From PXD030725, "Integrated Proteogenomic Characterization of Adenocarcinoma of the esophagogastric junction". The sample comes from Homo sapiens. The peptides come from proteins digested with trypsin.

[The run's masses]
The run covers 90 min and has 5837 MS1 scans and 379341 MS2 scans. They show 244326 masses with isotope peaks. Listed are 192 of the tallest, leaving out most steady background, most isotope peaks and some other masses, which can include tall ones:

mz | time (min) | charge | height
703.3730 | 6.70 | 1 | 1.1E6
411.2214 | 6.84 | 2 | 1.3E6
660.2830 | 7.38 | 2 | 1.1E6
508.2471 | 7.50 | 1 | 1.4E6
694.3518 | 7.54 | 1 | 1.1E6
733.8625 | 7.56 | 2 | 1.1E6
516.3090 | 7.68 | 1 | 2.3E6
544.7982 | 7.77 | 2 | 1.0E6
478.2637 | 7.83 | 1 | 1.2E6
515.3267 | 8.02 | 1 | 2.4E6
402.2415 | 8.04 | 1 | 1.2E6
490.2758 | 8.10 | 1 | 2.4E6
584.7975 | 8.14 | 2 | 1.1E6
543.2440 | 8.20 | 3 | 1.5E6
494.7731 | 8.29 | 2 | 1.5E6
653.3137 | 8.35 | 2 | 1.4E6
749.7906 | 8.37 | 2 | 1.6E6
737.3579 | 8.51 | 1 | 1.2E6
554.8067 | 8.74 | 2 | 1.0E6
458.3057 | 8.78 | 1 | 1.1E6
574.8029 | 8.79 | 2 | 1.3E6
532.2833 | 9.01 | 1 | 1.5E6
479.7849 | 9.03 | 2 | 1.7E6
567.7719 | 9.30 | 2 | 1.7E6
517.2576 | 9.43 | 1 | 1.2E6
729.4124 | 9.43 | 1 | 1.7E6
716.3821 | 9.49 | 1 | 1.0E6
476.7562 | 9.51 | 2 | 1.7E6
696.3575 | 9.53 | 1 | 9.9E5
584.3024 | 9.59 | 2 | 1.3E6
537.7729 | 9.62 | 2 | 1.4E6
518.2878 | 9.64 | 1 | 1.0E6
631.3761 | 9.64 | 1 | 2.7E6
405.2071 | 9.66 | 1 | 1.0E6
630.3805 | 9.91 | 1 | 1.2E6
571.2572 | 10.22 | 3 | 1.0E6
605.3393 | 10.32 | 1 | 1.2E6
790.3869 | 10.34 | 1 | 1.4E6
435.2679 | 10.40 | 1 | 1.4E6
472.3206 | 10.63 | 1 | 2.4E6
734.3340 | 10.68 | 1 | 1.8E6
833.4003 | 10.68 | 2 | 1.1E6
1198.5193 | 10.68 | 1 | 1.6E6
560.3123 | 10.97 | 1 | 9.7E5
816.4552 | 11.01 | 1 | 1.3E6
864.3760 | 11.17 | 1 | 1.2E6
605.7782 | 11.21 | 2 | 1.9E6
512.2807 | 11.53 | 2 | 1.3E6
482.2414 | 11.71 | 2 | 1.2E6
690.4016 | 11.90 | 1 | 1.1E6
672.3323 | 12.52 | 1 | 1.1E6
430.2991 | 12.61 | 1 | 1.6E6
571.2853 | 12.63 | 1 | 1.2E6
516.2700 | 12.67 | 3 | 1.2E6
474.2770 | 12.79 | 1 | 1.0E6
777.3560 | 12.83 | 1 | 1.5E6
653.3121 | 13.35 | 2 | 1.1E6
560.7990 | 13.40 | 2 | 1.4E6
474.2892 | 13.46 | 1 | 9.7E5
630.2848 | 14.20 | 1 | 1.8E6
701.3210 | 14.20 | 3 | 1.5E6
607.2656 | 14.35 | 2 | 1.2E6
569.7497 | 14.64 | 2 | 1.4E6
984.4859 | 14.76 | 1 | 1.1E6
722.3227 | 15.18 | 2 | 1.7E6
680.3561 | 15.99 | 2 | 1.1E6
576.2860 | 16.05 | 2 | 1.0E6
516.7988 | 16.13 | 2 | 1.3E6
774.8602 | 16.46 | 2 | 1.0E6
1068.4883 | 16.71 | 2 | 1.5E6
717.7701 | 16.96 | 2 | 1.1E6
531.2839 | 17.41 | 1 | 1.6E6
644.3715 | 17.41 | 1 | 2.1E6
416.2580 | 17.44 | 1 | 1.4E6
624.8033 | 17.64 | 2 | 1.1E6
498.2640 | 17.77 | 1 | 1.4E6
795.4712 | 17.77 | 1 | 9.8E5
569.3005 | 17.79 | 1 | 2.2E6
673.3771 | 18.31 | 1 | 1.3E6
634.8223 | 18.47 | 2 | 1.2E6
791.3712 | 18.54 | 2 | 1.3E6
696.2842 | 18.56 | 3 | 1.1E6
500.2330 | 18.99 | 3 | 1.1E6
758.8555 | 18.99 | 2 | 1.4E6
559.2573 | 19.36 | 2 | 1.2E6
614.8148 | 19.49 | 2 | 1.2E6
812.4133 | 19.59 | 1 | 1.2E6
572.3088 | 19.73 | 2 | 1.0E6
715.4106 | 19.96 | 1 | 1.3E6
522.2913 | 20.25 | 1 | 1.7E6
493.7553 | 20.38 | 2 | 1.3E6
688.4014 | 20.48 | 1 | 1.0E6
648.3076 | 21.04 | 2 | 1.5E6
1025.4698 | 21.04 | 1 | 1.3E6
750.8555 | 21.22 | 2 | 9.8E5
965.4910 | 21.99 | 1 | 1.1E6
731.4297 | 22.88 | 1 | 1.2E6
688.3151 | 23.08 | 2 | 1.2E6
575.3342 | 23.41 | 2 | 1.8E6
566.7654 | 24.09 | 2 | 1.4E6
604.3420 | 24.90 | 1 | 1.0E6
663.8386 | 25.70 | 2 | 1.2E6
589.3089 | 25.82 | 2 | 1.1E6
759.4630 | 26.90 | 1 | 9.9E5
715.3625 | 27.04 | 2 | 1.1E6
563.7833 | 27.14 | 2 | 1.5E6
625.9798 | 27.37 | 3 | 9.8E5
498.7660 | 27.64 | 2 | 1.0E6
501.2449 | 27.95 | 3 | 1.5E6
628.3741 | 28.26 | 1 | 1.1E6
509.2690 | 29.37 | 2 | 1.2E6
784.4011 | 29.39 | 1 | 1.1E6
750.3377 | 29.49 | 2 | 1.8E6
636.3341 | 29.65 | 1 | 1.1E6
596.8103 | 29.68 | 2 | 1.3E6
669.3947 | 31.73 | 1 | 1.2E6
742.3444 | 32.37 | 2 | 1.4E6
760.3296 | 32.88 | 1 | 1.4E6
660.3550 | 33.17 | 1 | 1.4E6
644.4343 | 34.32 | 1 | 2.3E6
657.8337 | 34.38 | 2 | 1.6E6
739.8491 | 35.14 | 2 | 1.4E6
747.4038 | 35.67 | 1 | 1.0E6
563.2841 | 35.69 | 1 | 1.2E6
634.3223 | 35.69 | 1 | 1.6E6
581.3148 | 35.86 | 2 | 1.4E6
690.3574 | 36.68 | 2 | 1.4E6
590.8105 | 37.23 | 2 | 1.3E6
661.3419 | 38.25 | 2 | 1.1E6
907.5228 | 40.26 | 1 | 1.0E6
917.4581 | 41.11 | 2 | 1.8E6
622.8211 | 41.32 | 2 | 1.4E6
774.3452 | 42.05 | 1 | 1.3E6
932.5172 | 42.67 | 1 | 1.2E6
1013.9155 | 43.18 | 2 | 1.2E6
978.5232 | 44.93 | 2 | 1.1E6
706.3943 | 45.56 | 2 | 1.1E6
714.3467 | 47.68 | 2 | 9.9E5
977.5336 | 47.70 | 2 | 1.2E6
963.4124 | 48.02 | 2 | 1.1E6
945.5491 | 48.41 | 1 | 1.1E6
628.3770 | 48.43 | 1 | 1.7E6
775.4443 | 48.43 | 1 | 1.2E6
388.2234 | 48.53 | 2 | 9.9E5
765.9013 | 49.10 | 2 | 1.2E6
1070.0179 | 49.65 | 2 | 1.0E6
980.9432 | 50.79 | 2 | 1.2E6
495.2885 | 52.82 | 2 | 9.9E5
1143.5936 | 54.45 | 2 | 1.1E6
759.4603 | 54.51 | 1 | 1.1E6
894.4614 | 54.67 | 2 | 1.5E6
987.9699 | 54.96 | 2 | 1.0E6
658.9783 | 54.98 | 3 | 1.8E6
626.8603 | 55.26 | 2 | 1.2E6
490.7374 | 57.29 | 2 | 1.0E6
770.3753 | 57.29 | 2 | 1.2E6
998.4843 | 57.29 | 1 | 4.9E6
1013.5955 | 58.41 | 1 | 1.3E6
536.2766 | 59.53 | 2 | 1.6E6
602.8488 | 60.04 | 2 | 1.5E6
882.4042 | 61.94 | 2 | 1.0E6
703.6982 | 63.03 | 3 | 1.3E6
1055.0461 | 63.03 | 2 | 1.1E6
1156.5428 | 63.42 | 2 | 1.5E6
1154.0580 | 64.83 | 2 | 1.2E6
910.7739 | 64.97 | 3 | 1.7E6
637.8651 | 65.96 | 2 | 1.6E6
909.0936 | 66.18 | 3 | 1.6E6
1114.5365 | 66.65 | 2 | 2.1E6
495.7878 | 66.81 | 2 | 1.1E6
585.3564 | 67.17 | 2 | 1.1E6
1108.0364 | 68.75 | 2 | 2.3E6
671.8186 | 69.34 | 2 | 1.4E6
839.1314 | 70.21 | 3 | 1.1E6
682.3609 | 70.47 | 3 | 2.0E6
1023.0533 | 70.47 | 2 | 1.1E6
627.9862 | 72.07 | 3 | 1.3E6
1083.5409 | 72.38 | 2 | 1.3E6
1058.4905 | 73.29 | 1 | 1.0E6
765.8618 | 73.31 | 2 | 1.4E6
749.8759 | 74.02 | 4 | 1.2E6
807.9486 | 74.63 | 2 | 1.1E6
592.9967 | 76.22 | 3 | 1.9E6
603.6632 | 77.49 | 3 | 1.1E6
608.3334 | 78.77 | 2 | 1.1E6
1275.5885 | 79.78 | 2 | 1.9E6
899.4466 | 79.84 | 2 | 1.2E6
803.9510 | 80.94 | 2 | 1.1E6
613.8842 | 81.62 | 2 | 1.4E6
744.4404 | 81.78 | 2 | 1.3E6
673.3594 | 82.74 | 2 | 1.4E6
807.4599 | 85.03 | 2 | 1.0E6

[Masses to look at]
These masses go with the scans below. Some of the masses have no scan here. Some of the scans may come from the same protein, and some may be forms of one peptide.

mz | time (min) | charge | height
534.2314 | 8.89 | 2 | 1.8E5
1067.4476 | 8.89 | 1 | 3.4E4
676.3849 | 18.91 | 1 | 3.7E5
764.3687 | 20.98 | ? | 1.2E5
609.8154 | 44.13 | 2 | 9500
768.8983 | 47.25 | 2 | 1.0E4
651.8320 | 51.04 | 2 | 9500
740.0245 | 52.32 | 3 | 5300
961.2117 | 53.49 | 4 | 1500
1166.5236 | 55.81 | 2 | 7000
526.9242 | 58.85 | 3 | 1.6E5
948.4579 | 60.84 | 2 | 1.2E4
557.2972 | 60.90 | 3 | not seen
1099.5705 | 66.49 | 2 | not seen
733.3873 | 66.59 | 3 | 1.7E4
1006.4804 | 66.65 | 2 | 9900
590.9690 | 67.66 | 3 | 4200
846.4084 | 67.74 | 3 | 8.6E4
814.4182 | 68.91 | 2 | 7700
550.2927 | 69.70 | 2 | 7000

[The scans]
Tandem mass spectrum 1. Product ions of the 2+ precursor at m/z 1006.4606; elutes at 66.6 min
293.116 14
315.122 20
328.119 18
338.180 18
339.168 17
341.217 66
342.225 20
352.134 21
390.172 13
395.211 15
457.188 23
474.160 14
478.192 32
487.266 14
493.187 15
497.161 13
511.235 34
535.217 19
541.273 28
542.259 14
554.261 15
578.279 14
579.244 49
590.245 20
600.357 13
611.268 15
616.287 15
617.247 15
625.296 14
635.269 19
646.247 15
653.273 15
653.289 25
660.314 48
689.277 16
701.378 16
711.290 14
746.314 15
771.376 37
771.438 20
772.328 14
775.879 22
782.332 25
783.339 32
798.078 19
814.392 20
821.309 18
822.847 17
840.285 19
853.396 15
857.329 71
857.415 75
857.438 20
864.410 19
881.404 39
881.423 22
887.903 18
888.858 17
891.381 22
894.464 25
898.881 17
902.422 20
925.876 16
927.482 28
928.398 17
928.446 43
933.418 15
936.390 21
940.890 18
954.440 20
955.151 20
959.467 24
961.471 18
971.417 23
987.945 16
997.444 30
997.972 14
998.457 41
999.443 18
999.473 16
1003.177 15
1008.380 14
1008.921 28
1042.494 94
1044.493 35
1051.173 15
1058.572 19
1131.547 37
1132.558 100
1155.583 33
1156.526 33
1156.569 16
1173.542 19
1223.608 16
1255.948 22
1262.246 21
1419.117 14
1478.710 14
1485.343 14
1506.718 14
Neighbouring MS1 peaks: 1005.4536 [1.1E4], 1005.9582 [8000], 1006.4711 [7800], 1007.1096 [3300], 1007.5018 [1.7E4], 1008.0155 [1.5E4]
Ions assigned:
y(2)+: 338.180
y(3)+: 395.211
y(7)+: 857.415
y(8)+: 928.446
y(9)+: 1042.494
y(10)+: 1155.583
b(4)+: 478.192
b(5)+: 579.244
b(7)+: 857.329
precursor-H2O++: 997.444
Shortlist:
- GQEYTDYINASFIDGYR, 99%
From: Receptor-type tyrosine-protein phosphatase epsilon (PTPRE, P23469)

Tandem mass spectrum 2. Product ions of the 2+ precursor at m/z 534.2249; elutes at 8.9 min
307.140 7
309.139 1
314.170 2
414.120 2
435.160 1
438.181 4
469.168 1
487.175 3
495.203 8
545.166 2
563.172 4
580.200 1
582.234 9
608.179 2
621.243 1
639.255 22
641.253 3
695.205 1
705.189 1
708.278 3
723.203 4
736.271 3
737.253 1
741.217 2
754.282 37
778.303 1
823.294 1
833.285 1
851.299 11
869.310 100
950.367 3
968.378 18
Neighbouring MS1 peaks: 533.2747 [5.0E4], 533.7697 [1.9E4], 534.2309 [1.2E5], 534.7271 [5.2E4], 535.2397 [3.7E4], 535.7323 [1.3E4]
Ions assigned:
y(5)+: 639.255
y(6)+: 754.282
y(7)+: 869.310
y(8)+: 968.378
b(3)+: 314.170
y(6)-H2O+: 736.271
y(6)-NH3+: 737.253
y(7)-H2O+: 851.299
y(8)-H2O+: 950.367
Shortlist:
- VVDDFNNNM, 99%
From: Adenylate cyclase type 9 (ADCY9, O60503)

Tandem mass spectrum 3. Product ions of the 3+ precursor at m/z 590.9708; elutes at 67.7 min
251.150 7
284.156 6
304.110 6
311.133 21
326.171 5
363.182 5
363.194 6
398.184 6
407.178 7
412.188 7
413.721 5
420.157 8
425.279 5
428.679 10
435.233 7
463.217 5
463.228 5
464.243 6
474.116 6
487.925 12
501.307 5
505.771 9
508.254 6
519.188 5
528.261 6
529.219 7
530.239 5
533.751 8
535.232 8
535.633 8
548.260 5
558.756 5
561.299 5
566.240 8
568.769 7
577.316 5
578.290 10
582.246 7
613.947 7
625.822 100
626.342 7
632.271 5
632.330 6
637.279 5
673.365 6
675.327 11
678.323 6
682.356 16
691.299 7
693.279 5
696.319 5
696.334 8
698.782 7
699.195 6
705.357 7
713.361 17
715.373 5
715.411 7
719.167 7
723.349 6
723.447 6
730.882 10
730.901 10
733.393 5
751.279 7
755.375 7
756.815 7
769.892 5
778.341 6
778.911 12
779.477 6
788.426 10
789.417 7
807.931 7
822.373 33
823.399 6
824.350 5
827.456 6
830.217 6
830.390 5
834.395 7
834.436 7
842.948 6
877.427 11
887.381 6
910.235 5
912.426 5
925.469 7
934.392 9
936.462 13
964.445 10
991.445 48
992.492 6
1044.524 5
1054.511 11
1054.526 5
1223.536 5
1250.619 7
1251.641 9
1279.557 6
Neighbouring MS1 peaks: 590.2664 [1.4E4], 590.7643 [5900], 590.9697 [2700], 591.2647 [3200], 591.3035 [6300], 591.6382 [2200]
Ions assigned:
y(5)+: 675.327
y(6)+: 788.426
y(7)+: 925.469
y(8)+: 1054.511
y(10)+: 1250.619
y(10)++: 625.822
y(11)++: 682.356
y(12)++: 730.882
b(2)+: 311.133
y(9)-NH3++: 568.769
y(11)-H2O++: 673.365
internal-PVE: 326.171
internal-PVEH: 463.228
internal-PVEHLE: 705.357
Shortlist:
- YFPIPVEHLEEEIR, 99%
From: Receptor-type tyrosine-protein phosphatase epsilon (PTPRE, P23469)

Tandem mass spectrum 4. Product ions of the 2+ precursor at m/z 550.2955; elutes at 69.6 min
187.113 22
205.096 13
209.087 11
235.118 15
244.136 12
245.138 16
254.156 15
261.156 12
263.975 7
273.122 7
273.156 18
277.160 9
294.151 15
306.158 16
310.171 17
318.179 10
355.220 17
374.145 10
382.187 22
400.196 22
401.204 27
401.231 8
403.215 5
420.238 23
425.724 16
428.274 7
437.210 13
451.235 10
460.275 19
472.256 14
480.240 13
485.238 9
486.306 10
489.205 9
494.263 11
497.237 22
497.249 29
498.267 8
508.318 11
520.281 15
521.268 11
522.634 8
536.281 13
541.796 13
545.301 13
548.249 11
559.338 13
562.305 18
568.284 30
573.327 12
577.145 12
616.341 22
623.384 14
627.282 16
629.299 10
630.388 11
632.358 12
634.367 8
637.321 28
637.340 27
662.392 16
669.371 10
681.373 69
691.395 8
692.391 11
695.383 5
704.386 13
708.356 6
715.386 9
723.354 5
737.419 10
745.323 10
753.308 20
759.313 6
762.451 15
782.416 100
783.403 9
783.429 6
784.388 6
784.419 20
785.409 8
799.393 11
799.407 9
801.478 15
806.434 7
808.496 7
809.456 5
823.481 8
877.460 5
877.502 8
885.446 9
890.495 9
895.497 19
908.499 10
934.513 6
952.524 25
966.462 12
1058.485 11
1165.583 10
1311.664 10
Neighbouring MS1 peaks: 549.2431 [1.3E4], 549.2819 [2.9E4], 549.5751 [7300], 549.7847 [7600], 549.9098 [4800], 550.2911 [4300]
Ions assigned:
y(3)+: 400.196
y(4)+: 497.249
y(5)+: 568.284
y(6)+: 681.373
y(7)+: 782.416
y(8)+: 895.497
y(9)+: 952.524
b(2)+: 205.096
b(3)+: 318.179
b(9)+: 934.513
y(3)-H2O+: 382.187
Shortlist:
- FGLTLAPHPF, 99%
From: Cytochrome P450 2U1 (CYP2U1, Q7Z449)

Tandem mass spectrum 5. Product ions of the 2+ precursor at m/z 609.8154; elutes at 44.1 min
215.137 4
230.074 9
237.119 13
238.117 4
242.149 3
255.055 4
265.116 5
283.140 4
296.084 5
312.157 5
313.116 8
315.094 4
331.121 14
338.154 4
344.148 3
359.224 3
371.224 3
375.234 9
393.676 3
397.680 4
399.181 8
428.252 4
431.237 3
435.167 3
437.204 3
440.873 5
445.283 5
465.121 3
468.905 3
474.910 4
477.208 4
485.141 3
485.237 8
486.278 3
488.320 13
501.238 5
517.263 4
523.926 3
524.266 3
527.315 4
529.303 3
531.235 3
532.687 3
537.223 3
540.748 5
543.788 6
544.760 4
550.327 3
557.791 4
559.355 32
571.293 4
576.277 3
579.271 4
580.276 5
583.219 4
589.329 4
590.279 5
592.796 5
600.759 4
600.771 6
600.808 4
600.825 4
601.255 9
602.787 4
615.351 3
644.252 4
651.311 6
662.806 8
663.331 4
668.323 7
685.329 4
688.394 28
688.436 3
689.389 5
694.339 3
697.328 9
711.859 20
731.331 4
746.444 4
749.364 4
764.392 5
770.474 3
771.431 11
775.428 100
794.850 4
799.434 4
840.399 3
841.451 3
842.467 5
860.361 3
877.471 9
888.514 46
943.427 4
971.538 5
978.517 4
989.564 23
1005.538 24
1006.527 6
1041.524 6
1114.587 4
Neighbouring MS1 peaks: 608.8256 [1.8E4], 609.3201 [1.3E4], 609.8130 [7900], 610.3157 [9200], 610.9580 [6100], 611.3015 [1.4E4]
Ions assigned:
y(3)+: 375.234
y(4)+: 488.320
y(5)+: 559.355
y(6)+: 688.394
y(7)+: 775.428
y(8)+: 888.514
y(9)+: 989.564
b(2)+: 230.074
b(3)+: 331.121
b(5)+: 531.235
b(7)+: 731.331
y(9)-H2O+: 971.538
y(9)-H2O++: 486.278
y(10)-H2O++: 543.788
b(3)-H2O+: 313.116
precursor-H2O++: 600.808
internal-TL: 215.137
Shortlist:
- NDTLSEAISIR, 99%
From: Receptor-type tyrosine-protein phosphatase epsilon (PTPRE, P23469)

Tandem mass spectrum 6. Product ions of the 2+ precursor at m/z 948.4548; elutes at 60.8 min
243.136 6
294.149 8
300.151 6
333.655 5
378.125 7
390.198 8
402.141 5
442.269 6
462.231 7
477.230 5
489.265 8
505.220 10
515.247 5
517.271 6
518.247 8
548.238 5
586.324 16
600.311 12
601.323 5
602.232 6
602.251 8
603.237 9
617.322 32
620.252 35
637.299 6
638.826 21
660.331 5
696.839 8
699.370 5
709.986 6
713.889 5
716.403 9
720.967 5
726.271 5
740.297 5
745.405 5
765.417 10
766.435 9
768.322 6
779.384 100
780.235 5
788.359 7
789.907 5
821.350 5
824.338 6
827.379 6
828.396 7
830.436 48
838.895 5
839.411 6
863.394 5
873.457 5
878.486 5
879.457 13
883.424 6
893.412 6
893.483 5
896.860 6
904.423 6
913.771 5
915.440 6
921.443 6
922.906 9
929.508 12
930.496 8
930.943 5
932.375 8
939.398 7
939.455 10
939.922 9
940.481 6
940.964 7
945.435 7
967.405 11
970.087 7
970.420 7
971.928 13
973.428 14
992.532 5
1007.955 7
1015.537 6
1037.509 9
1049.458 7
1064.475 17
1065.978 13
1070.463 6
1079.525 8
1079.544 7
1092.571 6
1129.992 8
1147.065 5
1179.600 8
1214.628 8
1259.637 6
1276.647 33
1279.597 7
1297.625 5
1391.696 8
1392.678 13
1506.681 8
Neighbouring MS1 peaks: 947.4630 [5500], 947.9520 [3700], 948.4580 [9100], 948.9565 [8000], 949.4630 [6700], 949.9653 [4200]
Ions assigned:
y(4)+: 489.265
y(5)+: 617.322
y(6)+: 716.403
y(7)+: 830.436
y(8)+: 929.508
y(9)+: 1092.571
y(10)+: 1179.600
y(11)+: 1276.647
y(11)++: 638.826
y(12)+: 1391.696
y(13)+: 1506.681
y(14)++: 827.379
b(2)+: 243.136
b(3)+: 390.198
b(4)+: 505.220
b(5)+: 620.252
b(8)+: 967.405
b(11)+: 1279.597
y(6)-NH3+: 699.370
y(11)-NH3+: 1259.637
b(5)-H2O+: 602.251
a(4)+: 477.230
precursor-H2O++: 939.455
internal-PSYVNV: 660.331
Shortlist:
- ELFDDPSYVNVQNLDK, 99%
From: SHC-transforming protein 1 (SHC1, P29353)

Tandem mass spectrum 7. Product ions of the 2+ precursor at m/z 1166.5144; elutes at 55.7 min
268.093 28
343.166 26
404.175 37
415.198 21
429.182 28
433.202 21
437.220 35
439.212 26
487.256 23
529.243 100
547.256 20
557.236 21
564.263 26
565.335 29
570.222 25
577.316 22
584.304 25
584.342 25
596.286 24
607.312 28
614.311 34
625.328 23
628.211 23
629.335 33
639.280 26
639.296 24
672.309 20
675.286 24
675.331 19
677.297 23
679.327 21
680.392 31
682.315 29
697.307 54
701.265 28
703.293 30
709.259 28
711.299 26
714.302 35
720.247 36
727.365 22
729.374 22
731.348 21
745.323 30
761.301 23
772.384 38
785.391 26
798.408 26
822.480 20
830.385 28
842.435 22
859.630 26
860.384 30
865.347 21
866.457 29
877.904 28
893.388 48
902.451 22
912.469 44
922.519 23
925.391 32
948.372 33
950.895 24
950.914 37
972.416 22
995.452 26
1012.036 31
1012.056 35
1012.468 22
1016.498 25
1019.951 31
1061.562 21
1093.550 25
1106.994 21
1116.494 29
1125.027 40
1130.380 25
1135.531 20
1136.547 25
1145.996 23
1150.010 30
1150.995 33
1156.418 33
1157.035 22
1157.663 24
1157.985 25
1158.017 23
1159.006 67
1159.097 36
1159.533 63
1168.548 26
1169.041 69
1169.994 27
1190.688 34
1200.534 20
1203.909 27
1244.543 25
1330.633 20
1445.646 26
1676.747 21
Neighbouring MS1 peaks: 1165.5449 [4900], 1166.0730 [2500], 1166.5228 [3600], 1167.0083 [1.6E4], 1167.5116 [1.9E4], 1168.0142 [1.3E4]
Ions assigned:
y(3)+: 439.212
y(5)+: 639.296
y(10)+: 1244.543
y(15)++: 893.388
b(5)+: 547.256
b(7)+: 731.348
b(8)+: 860.384
b(12)+: 1330.633
b(4)-H2O+: 415.198
b(5)-H2O+: 529.243
b(7)-NH3+: 714.302
precursor-NH3++: 1157.985
Shortlist:
- MTLSNPSELDELM(ox)SEEAYEK, 90%
From: Glycine cleavage system H protein, mitochondrial (GCSH, P23434)

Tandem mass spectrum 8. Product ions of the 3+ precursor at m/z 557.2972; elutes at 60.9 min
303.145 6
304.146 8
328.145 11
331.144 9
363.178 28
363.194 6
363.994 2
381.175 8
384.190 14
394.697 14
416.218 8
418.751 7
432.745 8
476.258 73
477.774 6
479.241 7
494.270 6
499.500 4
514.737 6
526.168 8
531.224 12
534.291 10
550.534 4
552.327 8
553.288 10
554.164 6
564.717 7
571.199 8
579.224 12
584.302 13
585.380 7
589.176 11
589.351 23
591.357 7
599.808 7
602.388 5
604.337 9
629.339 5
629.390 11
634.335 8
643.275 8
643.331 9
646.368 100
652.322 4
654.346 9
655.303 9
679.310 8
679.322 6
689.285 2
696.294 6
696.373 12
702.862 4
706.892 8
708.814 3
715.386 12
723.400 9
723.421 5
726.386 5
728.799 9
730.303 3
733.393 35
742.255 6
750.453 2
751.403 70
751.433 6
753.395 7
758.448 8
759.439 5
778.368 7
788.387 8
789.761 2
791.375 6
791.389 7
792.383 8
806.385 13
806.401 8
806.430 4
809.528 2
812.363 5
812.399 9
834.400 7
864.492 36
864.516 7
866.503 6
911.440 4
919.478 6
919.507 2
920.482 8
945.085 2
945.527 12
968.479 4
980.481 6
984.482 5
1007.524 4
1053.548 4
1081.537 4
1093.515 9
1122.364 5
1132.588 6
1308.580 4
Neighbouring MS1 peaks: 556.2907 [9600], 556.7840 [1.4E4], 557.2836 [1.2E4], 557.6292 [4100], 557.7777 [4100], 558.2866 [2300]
Ions assigned:
y(3)+: 363.178
y(4)+: 476.258
y(5)+: 589.351
y(6)+: 646.368
y(7)+: 806.401
y(8)+: 919.478
b(5)+: 494.270
b(8)+: 751.403
b(9)+: 864.492
b(9)++: 432.745
b(11)+: 1081.537
b(13)++: 654.346
y(6)-NH3+: 629.339
b(7)-H2O+: 634.335
b(8)-H2O+: 733.393
a(11)+: 1053.548
Shortlist:
- VGVHTGTVLC(cam)GILGMR, 90%
From: Adenylate cyclase type 9 (ADCY9, O60503)

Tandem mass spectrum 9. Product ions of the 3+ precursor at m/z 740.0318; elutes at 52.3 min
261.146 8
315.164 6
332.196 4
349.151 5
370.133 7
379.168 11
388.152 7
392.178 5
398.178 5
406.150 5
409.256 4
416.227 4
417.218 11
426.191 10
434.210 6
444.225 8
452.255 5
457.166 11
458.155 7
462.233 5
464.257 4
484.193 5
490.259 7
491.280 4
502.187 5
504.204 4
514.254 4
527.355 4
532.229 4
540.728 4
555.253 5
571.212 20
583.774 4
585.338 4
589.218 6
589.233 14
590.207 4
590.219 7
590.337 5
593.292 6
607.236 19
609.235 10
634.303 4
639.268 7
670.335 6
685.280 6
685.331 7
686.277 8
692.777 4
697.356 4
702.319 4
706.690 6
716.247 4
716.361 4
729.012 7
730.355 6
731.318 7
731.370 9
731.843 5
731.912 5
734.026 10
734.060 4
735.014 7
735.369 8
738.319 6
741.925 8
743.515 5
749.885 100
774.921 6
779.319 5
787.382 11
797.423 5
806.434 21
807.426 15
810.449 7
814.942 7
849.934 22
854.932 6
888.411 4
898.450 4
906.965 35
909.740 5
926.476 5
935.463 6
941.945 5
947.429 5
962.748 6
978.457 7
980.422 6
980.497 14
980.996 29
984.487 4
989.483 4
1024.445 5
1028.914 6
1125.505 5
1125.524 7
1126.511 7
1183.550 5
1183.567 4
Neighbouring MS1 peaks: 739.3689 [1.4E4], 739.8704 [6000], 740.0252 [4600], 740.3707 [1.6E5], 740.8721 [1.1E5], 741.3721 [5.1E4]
Ions assigned:
y(3)+: 332.196
y(14)++: 749.885
y(15)++: 806.434
y(16)++: 849.934
y(17)++: 906.965
y(18)++: 980.497
b(5)+: 607.236
y(3)-NH3+: 315.164
y(15)-H2O++: 797.423
y(17)-NH3++: 898.450
b(3)-H2O+: 388.152
b(4)-H2O+: 502.187
b(5)-H2O+: 589.218
b(5)-NH3+: 590.207
precursor-H2O+++: 734.026
internal-FNS: 349.151
internal-FNSL: 462.233
y(18)++ isotope: 980.996
Shortlist:
- EEFNSLPSGHIQGTFELANK, 90%
From: Receptor-type tyrosine-protein phosphatase epsilon (PTPRE, P23469)

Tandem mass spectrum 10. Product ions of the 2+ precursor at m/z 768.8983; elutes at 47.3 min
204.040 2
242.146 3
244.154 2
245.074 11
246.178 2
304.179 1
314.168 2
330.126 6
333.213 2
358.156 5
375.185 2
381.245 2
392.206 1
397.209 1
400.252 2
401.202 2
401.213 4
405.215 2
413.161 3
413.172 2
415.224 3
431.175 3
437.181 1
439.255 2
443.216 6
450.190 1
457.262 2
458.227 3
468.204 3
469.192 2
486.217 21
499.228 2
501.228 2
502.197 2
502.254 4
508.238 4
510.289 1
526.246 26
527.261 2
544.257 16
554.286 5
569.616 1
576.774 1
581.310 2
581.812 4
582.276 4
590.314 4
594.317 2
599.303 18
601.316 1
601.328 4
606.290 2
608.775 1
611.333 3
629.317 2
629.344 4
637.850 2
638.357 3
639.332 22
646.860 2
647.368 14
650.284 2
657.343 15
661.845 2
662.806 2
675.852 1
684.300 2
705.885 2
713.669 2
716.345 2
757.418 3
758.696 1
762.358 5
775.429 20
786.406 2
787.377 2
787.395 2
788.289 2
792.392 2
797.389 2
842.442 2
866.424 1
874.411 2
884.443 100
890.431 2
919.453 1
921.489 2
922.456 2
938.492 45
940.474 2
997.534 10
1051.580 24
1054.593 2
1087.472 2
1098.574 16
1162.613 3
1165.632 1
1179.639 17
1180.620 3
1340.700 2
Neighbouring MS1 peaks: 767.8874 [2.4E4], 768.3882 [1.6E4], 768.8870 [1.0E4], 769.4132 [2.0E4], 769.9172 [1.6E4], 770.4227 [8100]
Ions assigned:
y(2)+: 246.178
y(3)+: 333.213
y(6)+: 647.368
y(7)+: 775.429
y(8)+: 938.492
y(9)+: 1051.580
y(10)+: 1179.639
y(10)++: 590.314
y(11)++: 646.860
b(2)+: 245.074
b(3)+: 358.156
b(4)+: 486.217
b(5)+: 599.303
b(6)+: 762.358
b(7)+: 890.431
y(7)-H2O+: 757.418
y(10)-NH3+: 1162.613
y(10)-H2O++: 581.310
y(10)-NH3++: 581.812
y(11)-H2O++: 637.850
y(11)-NH3++: 638.357
b(4)-H2O+: 468.204
b(4)-NH3+: 469.192
b(5)-NH3+: 582.276
Shortlist:
- DEIQIYQSNLSVK, 99%
From: Secernin-3 (SCRN3, Q0VDG4)

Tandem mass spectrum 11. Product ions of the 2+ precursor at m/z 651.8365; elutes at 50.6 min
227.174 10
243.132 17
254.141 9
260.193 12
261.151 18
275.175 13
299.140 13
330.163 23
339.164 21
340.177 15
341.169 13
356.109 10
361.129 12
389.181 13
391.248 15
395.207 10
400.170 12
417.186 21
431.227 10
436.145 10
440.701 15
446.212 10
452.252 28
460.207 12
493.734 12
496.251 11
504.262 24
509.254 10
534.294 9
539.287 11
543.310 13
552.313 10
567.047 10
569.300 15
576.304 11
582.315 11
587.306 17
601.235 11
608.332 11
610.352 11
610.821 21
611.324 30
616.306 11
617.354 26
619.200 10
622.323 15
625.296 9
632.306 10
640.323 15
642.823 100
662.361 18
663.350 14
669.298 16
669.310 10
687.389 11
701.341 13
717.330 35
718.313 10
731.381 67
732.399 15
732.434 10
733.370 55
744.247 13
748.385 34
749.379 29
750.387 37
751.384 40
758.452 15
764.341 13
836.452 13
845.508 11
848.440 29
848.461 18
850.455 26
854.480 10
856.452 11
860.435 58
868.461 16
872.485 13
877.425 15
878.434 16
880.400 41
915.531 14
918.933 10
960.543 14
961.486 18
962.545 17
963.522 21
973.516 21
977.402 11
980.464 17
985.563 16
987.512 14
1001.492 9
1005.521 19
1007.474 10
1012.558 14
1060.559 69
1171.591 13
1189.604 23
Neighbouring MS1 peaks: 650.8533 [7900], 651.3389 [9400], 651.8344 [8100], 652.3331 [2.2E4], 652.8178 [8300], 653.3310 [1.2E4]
Ions assigned:
y(2)+: 260.193
y(4)+: 504.262
y(5)+: 617.354
y(6)+: 731.381
y(7)+: 860.435
y(8)+: 973.516
y(9)+: 1060.559
y(10)+: 1189.604
b(2)+: 243.132
b(3)+: 330.163
y(10)-H2O+: 1171.591
b(6)-NH3+: 669.310
precursor-H2O++: 642.823
Shortlist:
- IESIENLEDLK, 99%
From: DNA replication licensing factor MCM2 (MCM2, P49736)

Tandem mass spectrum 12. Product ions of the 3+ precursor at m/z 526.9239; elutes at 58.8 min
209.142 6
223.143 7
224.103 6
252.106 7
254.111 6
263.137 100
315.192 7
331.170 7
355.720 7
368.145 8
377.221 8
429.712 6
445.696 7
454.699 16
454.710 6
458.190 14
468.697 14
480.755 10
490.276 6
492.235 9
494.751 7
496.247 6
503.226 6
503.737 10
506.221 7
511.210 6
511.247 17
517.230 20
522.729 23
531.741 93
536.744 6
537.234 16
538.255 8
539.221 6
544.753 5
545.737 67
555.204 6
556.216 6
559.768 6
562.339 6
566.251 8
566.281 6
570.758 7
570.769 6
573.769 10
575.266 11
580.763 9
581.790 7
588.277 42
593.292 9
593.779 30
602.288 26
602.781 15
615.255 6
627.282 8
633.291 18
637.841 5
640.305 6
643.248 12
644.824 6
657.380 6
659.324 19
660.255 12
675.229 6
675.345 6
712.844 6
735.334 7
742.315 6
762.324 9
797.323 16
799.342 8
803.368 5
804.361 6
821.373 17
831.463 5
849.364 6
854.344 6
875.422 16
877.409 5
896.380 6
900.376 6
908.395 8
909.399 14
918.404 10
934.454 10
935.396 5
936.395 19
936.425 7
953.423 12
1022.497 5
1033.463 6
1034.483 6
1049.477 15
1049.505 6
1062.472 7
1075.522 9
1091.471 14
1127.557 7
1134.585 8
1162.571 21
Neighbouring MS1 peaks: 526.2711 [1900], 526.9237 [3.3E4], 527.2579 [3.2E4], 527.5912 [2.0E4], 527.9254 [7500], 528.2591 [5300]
Ions assigned: none
Shortlist: unassigned

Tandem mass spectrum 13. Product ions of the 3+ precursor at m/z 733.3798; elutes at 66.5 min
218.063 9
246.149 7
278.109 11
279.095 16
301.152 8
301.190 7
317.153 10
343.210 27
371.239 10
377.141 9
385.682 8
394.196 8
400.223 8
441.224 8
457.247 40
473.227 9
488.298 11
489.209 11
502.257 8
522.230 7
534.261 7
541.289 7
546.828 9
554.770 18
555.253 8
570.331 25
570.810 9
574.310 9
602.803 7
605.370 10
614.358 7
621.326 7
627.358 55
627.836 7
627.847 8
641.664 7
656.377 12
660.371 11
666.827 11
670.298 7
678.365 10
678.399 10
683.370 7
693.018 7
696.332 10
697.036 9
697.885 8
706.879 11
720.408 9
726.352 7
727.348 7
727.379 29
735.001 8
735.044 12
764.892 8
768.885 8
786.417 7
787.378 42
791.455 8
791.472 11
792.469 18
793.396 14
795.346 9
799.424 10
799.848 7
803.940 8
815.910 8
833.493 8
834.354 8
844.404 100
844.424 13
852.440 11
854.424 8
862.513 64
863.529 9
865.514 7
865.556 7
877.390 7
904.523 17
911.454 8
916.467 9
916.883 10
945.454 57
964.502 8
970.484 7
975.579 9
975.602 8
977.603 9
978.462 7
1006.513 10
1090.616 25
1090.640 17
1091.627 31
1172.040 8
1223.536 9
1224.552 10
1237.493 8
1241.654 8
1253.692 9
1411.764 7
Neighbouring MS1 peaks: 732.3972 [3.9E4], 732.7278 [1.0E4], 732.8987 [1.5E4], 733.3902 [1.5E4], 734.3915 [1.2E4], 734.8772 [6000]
Ions assigned:
y(3)+: 343.210
y(4)+: 457.247
y(5)+: 570.331
y(6)+: 627.358
y(7)+: 787.378
y(7)++: 394.196
y(8)+: 844.404
y(9)+: 945.454
y(9)++: 473.227
y(10)++: 554.770
y(11)+: 1223.536
y(19)++: 1006.513
b(7)+: 678.399
b(8)+: 791.472
b(9)+: 862.513
b(10)+: 975.602
b(10)++: 488.298
b(11)+: 1090.616
b(12)+: 1253.692
b(14)+: 1411.764
y(7)-NH3++: 385.682
b(7)-H2O+: 660.371
precursor-H2O+++: 727.379
internal-DY: 279.095
b(11)+ isotope: 1091.627
Shortlist:
- SVALGHLLAIDYTGC(cam)GINPAR, 99%
From: Aquaporin-1 (AQP1, P29972)

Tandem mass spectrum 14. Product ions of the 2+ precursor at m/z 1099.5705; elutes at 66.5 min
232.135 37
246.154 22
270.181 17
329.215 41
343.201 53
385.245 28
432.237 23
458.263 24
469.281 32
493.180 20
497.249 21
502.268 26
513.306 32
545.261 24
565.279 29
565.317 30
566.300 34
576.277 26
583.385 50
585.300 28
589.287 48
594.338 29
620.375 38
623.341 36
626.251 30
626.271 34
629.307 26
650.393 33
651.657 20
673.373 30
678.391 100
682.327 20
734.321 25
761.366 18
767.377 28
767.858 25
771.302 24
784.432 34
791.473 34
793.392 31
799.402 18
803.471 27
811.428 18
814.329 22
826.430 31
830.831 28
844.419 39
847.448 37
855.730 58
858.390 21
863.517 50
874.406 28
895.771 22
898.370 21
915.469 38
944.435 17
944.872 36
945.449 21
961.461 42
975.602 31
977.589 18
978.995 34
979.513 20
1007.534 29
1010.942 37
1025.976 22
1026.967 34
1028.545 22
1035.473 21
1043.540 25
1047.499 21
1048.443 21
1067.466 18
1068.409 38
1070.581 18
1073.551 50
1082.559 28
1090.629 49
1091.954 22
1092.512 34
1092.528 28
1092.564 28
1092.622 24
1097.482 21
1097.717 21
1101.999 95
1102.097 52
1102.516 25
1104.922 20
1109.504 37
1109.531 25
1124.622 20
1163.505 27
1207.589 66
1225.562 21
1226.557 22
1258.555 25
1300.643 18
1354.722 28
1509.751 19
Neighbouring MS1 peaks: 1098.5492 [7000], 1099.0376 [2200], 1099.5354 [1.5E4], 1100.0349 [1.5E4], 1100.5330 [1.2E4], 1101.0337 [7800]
Ions assigned:
y(2)+: 246.154
y(8)+: 844.419
y(9)+: 945.449
b(6)+: 565.317
b(7)+: 678.391
b(8)+: 791.473
b(10)+: 975.602
b(11)+: 1090.629
b(13)+: 1354.722
a(7)+: 650.393
Shortlist:
- SVALGHLLAIDYTGC(cam)GINPAR, 45%
From: Aquaporin-1 (AQP1, P29972), if the peptide is right

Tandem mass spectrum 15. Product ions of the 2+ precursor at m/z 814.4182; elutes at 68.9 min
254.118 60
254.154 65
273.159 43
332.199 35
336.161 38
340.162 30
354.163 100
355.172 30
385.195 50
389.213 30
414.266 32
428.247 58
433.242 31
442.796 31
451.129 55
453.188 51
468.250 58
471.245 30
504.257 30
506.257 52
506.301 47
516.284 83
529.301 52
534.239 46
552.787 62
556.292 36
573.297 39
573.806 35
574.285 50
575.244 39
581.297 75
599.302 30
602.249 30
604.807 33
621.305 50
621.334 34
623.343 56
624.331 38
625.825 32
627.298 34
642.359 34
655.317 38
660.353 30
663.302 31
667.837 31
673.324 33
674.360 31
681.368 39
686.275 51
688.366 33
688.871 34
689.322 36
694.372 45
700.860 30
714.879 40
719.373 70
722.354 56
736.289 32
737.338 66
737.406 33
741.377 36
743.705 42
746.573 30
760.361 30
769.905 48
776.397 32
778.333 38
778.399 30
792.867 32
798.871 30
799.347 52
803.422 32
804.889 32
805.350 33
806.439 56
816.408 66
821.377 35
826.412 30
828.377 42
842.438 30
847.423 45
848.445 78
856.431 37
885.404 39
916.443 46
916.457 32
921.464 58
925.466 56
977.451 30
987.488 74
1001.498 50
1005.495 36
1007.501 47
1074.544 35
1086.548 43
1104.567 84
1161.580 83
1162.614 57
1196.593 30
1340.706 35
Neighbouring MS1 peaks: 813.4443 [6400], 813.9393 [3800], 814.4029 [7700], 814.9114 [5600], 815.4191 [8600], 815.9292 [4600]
Ions assigned:
y(3)+: 354.163
y(6)+: 623.343
y(7)+: 694.372
b(3)+: 332.199
b(4)+: 433.242
b(7)+: 719.373
b(8)+: 776.397
b(9)+: 847.423
b(11)+: 1005.495
b(12)+: 1104.567
b(13)+: 1161.580
y(3)-H2O+: 336.161
y(5)-H2O+: 506.257
b(5)-H2O+: 516.284
b(6)-H2O+: 573.297
b(10)-H2O+: 916.457
b(11)-H2O+: 987.488
b(12)-H2O+: 1086.548
Shortlist:
- AIFTTGQGASAVGLTAY, 99%
From: DNA replication licensing factor MCM2 (MCM2, P49736)

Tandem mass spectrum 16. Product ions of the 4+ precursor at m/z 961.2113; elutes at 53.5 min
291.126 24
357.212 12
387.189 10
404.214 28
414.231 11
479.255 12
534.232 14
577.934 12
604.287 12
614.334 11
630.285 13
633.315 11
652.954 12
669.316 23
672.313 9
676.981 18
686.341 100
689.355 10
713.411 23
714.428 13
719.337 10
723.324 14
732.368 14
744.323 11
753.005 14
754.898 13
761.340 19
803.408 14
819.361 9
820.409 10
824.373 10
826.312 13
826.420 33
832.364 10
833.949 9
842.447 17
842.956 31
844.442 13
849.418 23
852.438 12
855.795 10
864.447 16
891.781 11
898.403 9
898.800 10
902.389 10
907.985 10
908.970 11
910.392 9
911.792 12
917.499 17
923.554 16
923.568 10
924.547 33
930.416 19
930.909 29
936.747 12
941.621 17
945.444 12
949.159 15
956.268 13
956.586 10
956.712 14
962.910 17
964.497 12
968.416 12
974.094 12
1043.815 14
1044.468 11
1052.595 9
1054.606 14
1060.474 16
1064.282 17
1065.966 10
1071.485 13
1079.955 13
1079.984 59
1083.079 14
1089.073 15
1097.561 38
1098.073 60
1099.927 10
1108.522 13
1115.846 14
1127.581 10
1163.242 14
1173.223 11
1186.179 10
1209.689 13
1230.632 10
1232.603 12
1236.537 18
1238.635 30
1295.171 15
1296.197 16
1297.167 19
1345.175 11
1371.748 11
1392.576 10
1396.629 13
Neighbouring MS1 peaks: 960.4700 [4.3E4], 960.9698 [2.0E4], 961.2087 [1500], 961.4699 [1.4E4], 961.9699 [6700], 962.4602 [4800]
Ions assigned:
y(6)+: 713.411
y(6)++: 357.212
y(8)+: 923.554
y(9)+: 1052.595
y(12)+: 1371.748
y(15)++: 842.447
y(16)++: 907.985
y(21)++: 1127.581
b(11)++: 630.285
b(18)++: 930.416
b(19)+++: 652.954
b(21)++: 1079.984
b(24)+++: 824.373
b(30)+++: 1043.815
b(35)+++: 1232.603
y(15)-NH3++: 833.949
precursor-H2O++++: 956.712
y(15)++ isotope: 842.956
Shortlist:
- HHPSN(deam)KEEEGLANGSAAEPAMPNTYGVEPLPQEVLK, 45%
- HHPSNKEEEGLAN(deam)GSAAEPAMPNTYGVEPLPQEVLK, 35%
These differ only in where the modification sits.
From: DNA replication licensing factor MCM2 (MCM2, P49736), if the peptide is right

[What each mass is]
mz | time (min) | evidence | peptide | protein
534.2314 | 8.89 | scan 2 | VVDDFNNNM | ADCY9
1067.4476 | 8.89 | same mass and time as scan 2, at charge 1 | VVDDFNNNM | ADCY9
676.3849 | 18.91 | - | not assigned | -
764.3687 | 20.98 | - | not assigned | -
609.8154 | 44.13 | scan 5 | NDTLSEAISIR | PTPRE
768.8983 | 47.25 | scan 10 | DEIQIYQSNLSVK | SCRN3
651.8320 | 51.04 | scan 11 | IESIENLEDLK | MCM2
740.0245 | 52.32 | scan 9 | EEFNSLPSGHIQGTFELANK | PTPRE
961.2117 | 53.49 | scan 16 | HHPSN(deam)KEEEGLANGSAAEPAMPNTYGVEPLPQEVLK (only a guess) | MCM2, if the peptide is right
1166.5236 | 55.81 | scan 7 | MTLSNPSELDELM(ox)SEEAYEK | GCSH
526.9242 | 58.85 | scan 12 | not assigned | -
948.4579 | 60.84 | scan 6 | ELFDDPSYVNVQNLDK | SHC1
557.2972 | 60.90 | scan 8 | VGVHTGTVLC(cam)GILGMR | ADCY9
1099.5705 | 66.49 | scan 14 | SVALGHLLAIDYTGC(cam)GINPAR (only a guess) | AQP1, if the peptide is right
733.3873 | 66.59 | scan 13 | SVALGHLLAIDYTGC(cam)GINPAR | AQP1
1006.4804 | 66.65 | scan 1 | GQEYTDYINASFIDGYR | PTPRE
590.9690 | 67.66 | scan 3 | YFPIPVEHLEEEIR | PTPRE
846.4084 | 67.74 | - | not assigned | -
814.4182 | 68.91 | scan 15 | AIFTTGQGASAVGLTAY | MCM2
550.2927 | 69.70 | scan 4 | FGLTLAPHPF | CYP2U1

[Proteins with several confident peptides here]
- Scans 1, 3, 5 and 9: 4 peptides of Receptor-type tyrosine-protein phosphatase epsilon (PTPRE, P23469). These scans cover residues 112-125, 137-156, 475-491 and 557-567 of its 700 residues.
- Scans 2 and 8: 2 peptides of Adenylate cyclase type 9 (ADCY9, O60503). These scans cover residues 488-503 and 1148-1156 of its 1353 residues.
- Scans 11 and 15: 2 peptides of DNA replication licensing factor MCM2 (MCM2, P49736). These scans cover residues 168-178 and 543-559 of its 904 residues. Scan 16 may belong here too.